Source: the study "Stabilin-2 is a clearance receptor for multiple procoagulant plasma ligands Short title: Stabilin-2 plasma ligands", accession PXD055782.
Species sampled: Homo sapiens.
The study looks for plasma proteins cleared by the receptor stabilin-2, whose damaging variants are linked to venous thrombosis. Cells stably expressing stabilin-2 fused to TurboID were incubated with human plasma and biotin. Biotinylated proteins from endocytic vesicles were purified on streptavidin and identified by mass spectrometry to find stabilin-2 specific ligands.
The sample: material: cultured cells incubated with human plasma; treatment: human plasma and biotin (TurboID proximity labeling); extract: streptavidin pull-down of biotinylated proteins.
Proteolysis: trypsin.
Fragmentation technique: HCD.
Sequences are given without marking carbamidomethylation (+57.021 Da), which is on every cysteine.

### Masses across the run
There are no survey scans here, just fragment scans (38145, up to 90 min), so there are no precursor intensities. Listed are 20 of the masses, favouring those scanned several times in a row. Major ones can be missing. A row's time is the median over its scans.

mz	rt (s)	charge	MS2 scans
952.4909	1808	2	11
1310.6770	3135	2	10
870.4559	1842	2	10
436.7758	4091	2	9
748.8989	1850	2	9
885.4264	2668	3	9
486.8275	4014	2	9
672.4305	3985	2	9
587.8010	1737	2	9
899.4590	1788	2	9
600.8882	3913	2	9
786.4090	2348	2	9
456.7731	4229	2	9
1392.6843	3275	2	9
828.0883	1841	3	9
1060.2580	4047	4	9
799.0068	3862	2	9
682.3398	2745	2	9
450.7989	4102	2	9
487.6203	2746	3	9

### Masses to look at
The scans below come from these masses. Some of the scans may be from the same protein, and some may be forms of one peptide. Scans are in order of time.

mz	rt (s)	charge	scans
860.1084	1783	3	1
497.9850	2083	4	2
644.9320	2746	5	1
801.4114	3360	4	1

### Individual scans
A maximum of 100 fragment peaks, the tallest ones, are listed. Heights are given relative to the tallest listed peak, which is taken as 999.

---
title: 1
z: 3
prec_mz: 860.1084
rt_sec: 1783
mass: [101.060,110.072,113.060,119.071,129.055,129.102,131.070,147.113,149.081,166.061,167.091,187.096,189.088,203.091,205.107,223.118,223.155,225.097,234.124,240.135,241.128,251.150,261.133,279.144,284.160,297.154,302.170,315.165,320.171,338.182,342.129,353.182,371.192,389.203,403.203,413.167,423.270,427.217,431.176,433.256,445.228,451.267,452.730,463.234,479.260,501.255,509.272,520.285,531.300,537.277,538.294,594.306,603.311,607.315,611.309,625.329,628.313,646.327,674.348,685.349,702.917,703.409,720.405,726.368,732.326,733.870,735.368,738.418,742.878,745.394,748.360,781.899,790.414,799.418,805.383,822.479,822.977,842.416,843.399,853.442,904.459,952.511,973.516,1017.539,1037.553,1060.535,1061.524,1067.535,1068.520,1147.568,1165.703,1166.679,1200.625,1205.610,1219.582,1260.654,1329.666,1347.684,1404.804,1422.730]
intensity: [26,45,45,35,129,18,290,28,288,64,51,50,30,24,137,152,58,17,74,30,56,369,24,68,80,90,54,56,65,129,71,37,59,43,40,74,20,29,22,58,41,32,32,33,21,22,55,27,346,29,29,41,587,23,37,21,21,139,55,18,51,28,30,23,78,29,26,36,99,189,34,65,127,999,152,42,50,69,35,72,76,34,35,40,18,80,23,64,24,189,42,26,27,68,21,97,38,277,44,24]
Peak identities: 147.11 is y1, 611.31 is y5, 748.36 is y6, 805.38 is y7, 904.46 is y8, 452.73 is y8++, 1017.54 is y9, 509.27 is y9++, 1205.61 is y11, 603.31 is y11++, 129.10 is y1-H2O, 297.15 is y5-H2O++, 594.31 is y11-H2O++, 110.07 is imm(H)
Possible identities:
#1 LLTSGTTEANAWKSTLVGHDTFTK (fairly confident, 85%)

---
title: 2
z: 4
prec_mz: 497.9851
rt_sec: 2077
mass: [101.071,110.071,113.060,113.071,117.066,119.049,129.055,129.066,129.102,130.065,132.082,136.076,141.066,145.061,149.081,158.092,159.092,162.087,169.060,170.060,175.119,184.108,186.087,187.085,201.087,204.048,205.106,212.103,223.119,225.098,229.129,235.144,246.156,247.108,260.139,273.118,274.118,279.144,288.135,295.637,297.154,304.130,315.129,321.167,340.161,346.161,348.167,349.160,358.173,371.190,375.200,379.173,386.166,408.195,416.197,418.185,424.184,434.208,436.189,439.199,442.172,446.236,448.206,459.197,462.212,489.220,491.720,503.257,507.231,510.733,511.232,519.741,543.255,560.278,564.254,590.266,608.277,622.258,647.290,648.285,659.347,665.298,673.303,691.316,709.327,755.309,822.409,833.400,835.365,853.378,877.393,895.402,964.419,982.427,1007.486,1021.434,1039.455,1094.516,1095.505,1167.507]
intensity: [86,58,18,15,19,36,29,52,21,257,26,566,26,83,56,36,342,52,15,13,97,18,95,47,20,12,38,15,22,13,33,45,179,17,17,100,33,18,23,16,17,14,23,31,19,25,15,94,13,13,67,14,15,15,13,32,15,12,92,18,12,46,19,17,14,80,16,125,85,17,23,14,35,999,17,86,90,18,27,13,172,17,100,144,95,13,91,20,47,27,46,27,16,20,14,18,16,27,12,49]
Peak identities: 175.12 is y1, 246.16 is y2, 375.20 is y3, 446.24 is y4, 503.26 is y5, 560.28 is y6, 659.35 is y7, 822.41 is y8, 1007.49 is y10, 1094.52 is y11, 141.07 is b1, 212.10 is b2, 349.16 is b3, 436.19 is b4, 507.23 is b5, 608.28 is b6, 709.33 is b7, 895.40 is b8, 448.21 is b8++, 982.43 is b9, 491.72 is b9++, 1039.46 is b10, 1167.51 is b11, 158.09 is y1-NH3, 229.13 is y2-NH3, 358.17 is y3-NH3, 543.26 is y6-NH3, 418.19 is b4-H2O, 489.22 is b5-H2O, 590.27 is b6-H2O, 295.64 is b6-H2O++, 346.16 is b7-H2O++, 877.39 is b8-H2O, 439.20 is b8-H2O++, 964.42 is b9-H2O, 1021.43 is b10-H2O, 511.23 is b10-H2O++, 113.07 is a1, 184.11 is a2, 321.17 is a3, 117.07 is int. SG-CO, 129.07 is int. GA, 145.06 is int. SG, 186.09 is int. GQ, 201.09 is int. AE, 225.10 is int. HS, 260.14 is int. TW-CO, 273.12 is int. SGQ, 274.12 is int. WS, 288.14 is int. TW, 315.13 is int. GGAE, 459.20 is int. WSGQ, 101.07 is imm(Q), 110.07 is imm(H), 136.08 is imm(Y), 159.09 is imm(W)
Possible identities:
#1 [+26.0157]-NAHSATTWSGQYVGGAEAR (fairly confident, 85%)

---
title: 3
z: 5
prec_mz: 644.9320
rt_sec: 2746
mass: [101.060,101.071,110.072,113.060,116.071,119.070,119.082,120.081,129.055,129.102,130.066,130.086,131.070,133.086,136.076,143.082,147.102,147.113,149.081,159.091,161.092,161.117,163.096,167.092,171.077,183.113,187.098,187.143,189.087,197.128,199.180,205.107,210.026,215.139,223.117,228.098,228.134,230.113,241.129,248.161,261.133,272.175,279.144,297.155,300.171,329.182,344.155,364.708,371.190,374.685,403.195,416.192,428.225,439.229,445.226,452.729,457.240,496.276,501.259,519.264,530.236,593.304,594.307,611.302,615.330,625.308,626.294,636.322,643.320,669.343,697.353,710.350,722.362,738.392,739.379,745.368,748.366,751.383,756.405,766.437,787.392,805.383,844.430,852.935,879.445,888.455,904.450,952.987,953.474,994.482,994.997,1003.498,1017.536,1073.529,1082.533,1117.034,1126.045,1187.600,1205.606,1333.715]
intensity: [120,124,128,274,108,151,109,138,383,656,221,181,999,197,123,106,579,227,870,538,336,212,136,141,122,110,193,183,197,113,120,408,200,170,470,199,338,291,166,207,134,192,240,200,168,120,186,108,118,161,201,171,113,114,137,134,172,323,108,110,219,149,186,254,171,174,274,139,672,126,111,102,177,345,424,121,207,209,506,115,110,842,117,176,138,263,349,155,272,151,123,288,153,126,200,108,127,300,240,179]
Against scan 1, this peptide measures about 642.32 Da heavier. Shared peaks include that scan's y1, y5, y6, y7, y8, y8++, y9 and y11.
Peak identities: 147.11 is y1, 248.16 is y2, 496.28 is y4, 611.30 is y5, 748.37 is y6, 374.69 is y6++, 805.38 is y7, 403.20 is y7++, 904.45 is y8, 452.73 is y8++, 1017.54 is y9, 1205.61 is y11, 1333.72 is y12, 852.94 is y15++, 888.46 is y16++, 952.99 is y17++, 1003.50 is y18++, 669.34 is y18+++, 1082.53 is y20++, 1126.05 is y21++, 228.13 is b2, 329.18 is b3, 457.24 is b4, 643.32 is b5, 756.41 is b6, 129.10 is y1-H2O, 130.09 is y1-NH3, 116.07 is y2-NH3++, 1187.60 is y11-H2O, 594.31 is y11-H2O++, 751.38 is y13-H2O++, 844.43 is y15-NH3++, 879.45 is y16-H2O++, 995.00 is y18-NH3++, 1073.53 is y20-H2O++, 1117.03 is y21-H2O++, 439.23 is b4-H2O, 625.31 is b5-H2O, 626.29 is b5-NH3, 738.39 is b6-H2O, 739.38 is b6-NH3, 161.09 is int. TS-CO, 171.08 is int. TS-H2O, 187.14 is int. LT-CO, 189.09 is int. TS, 197.13 is int. LT-H2O, 215.14 is int. LT, 230.11 is int. TQ, 272.18 is int. WL-CO, 300.17 is int. WL, 344.16 is int. NTQ, 416.19 is int. TQW, 530.24 is int. NTQW, 101.07 is imm(Q), 110.07 is imm(H), 120.08 is imm(F), 159.09 is imm(W)
Possible identities:
#1 INTQWLLTSGTTEANAWKSTLVGHDTFTK (confident, 99%)

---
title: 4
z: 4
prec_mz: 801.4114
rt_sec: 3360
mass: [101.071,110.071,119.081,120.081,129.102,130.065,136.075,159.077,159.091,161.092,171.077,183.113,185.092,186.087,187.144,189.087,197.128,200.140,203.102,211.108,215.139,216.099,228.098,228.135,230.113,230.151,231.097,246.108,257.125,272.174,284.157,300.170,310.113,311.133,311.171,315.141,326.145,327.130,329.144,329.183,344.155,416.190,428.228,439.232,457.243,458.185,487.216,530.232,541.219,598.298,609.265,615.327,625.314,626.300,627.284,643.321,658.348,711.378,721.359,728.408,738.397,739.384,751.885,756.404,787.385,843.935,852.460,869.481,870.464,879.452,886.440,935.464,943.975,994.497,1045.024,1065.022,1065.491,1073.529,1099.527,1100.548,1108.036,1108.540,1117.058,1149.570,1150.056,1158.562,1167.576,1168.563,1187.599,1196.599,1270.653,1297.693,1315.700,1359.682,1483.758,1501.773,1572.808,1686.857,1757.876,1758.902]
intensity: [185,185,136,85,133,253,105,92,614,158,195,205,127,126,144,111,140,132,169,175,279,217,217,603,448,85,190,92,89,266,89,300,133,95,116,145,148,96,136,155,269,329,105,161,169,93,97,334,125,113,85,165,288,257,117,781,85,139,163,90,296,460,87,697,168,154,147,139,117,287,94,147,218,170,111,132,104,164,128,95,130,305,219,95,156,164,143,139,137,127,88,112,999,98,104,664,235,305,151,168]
Peak identities: 230.15 is y2, 787.39 is y7, 886.44 is y8, 1187.60 is y11, 1315.70 is y12, 658.35 is y12++, 439.23 is y12+++, 1501.77 is y13, 1572.81 is y14, 1686.86 is y15, 843.94 is y15++, 1757.88 is y16, 879.45 is y16++, 943.98 is y17++, 994.50 is y18++, 1045.02 is y19++, 1073.53 is y20++, 1117.06 is y21++, 1167.58 is y22++, 228.14 is b2, 329.18 is b3, 457.24 is b4, 643.32 is b5, 756.40 is b6, 869.48 is b7, 129.10 is y1-H2O, 1297.69 is y12-H2O, 1483.76 is y13-H2O, 870.46 is y16-H2O++, 935.46 is y17-NH3++, 1065.02 is y20-NH3++, 1108.04 is y21-H2O++, 1108.54 is y21-NH3++, 1158.56 is y22-H2O++, 211.11 is b2-NH3, 311.17 is b3-H2O, 625.31 is b5-H2O, 626.30 is b5-NH3, 738.40 is b6-H2O, 739.38 is b6-NH3, 852.46 is b7-NH3, 200.14 is a2, 615.33 is a5, 728.41 is a6, 159.08 is int. GT, 161.09 is int. TS-CO, 171.08 is int. TS-H2O, 185.09 is int. TT-H2O, 186.09 is int. AN, 187.14 is int. LT-CO, 189.09 is int. TS, 197.13 is int. LT-H2O, 203.10 is int. TT, 215.14 is int. LT, 216.10 is int. NT, 228.10 is int. TSG-H2O, 230.11 is int. TQ, 231.10 is int. TE, 246.11 is int. TSG, 257.13 is int. ANA, 272.17 is int. WL-CO, 300.17 is int. WL, 310.11 is int. GHD, 326.15 is int. NTQ-H2O, 344.16 is int. NTQ, 416.19 is int. TQW, 428.23 is int. QWL, 530.23 is int. NTQW, 101.07 is imm(Q), 110.07 is imm(H), 120.08 is imm(F), 159.09 is imm(W)
Possible identities:
#1 INTQWLLTSGTTEANAWKSTLVGHDTFT[-18.0106]K (tentative, 45%)
#2 INTQWLLTSGTTEANAWKSTLVGHD[-18.0106]TFTK (doubtful, 25%)
#3 INTQWLLTSGTTEANAWKSTLVGHDT[-18.0106]FTK (doubtful, 20%)
The site of the modification is ambiguous.

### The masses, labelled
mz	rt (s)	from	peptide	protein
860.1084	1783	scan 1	LLTSGTTEANAWKSTLVGHDTFTK	Streptavidin (P22629) of Streptomyces avidinii, a contaminant
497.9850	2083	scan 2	[+26.0157]-NAHSATTWSGQYVGGAEAR	Streptavidin (P22629) of Streptomyces avidinii, a contaminant
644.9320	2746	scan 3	INTQWLLTSGTTEANAWKSTLVGHDTFTK	Streptavidin (P22629) of Streptomyces avidinii, a contaminant
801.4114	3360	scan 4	INTQWLLTSGTTEANAWKSTLVGHDTFT[-18.0106]K (site uncertain)	Streptavidin (P22629) of Streptomyces avidinii, a contaminant

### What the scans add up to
- Scans 1, 2, 3 and 4: 3 peptides of Streptavidin (P22629, Streptomyces avidinii), a common contaminant. These scans cover residues 109-156 of its 183 residues.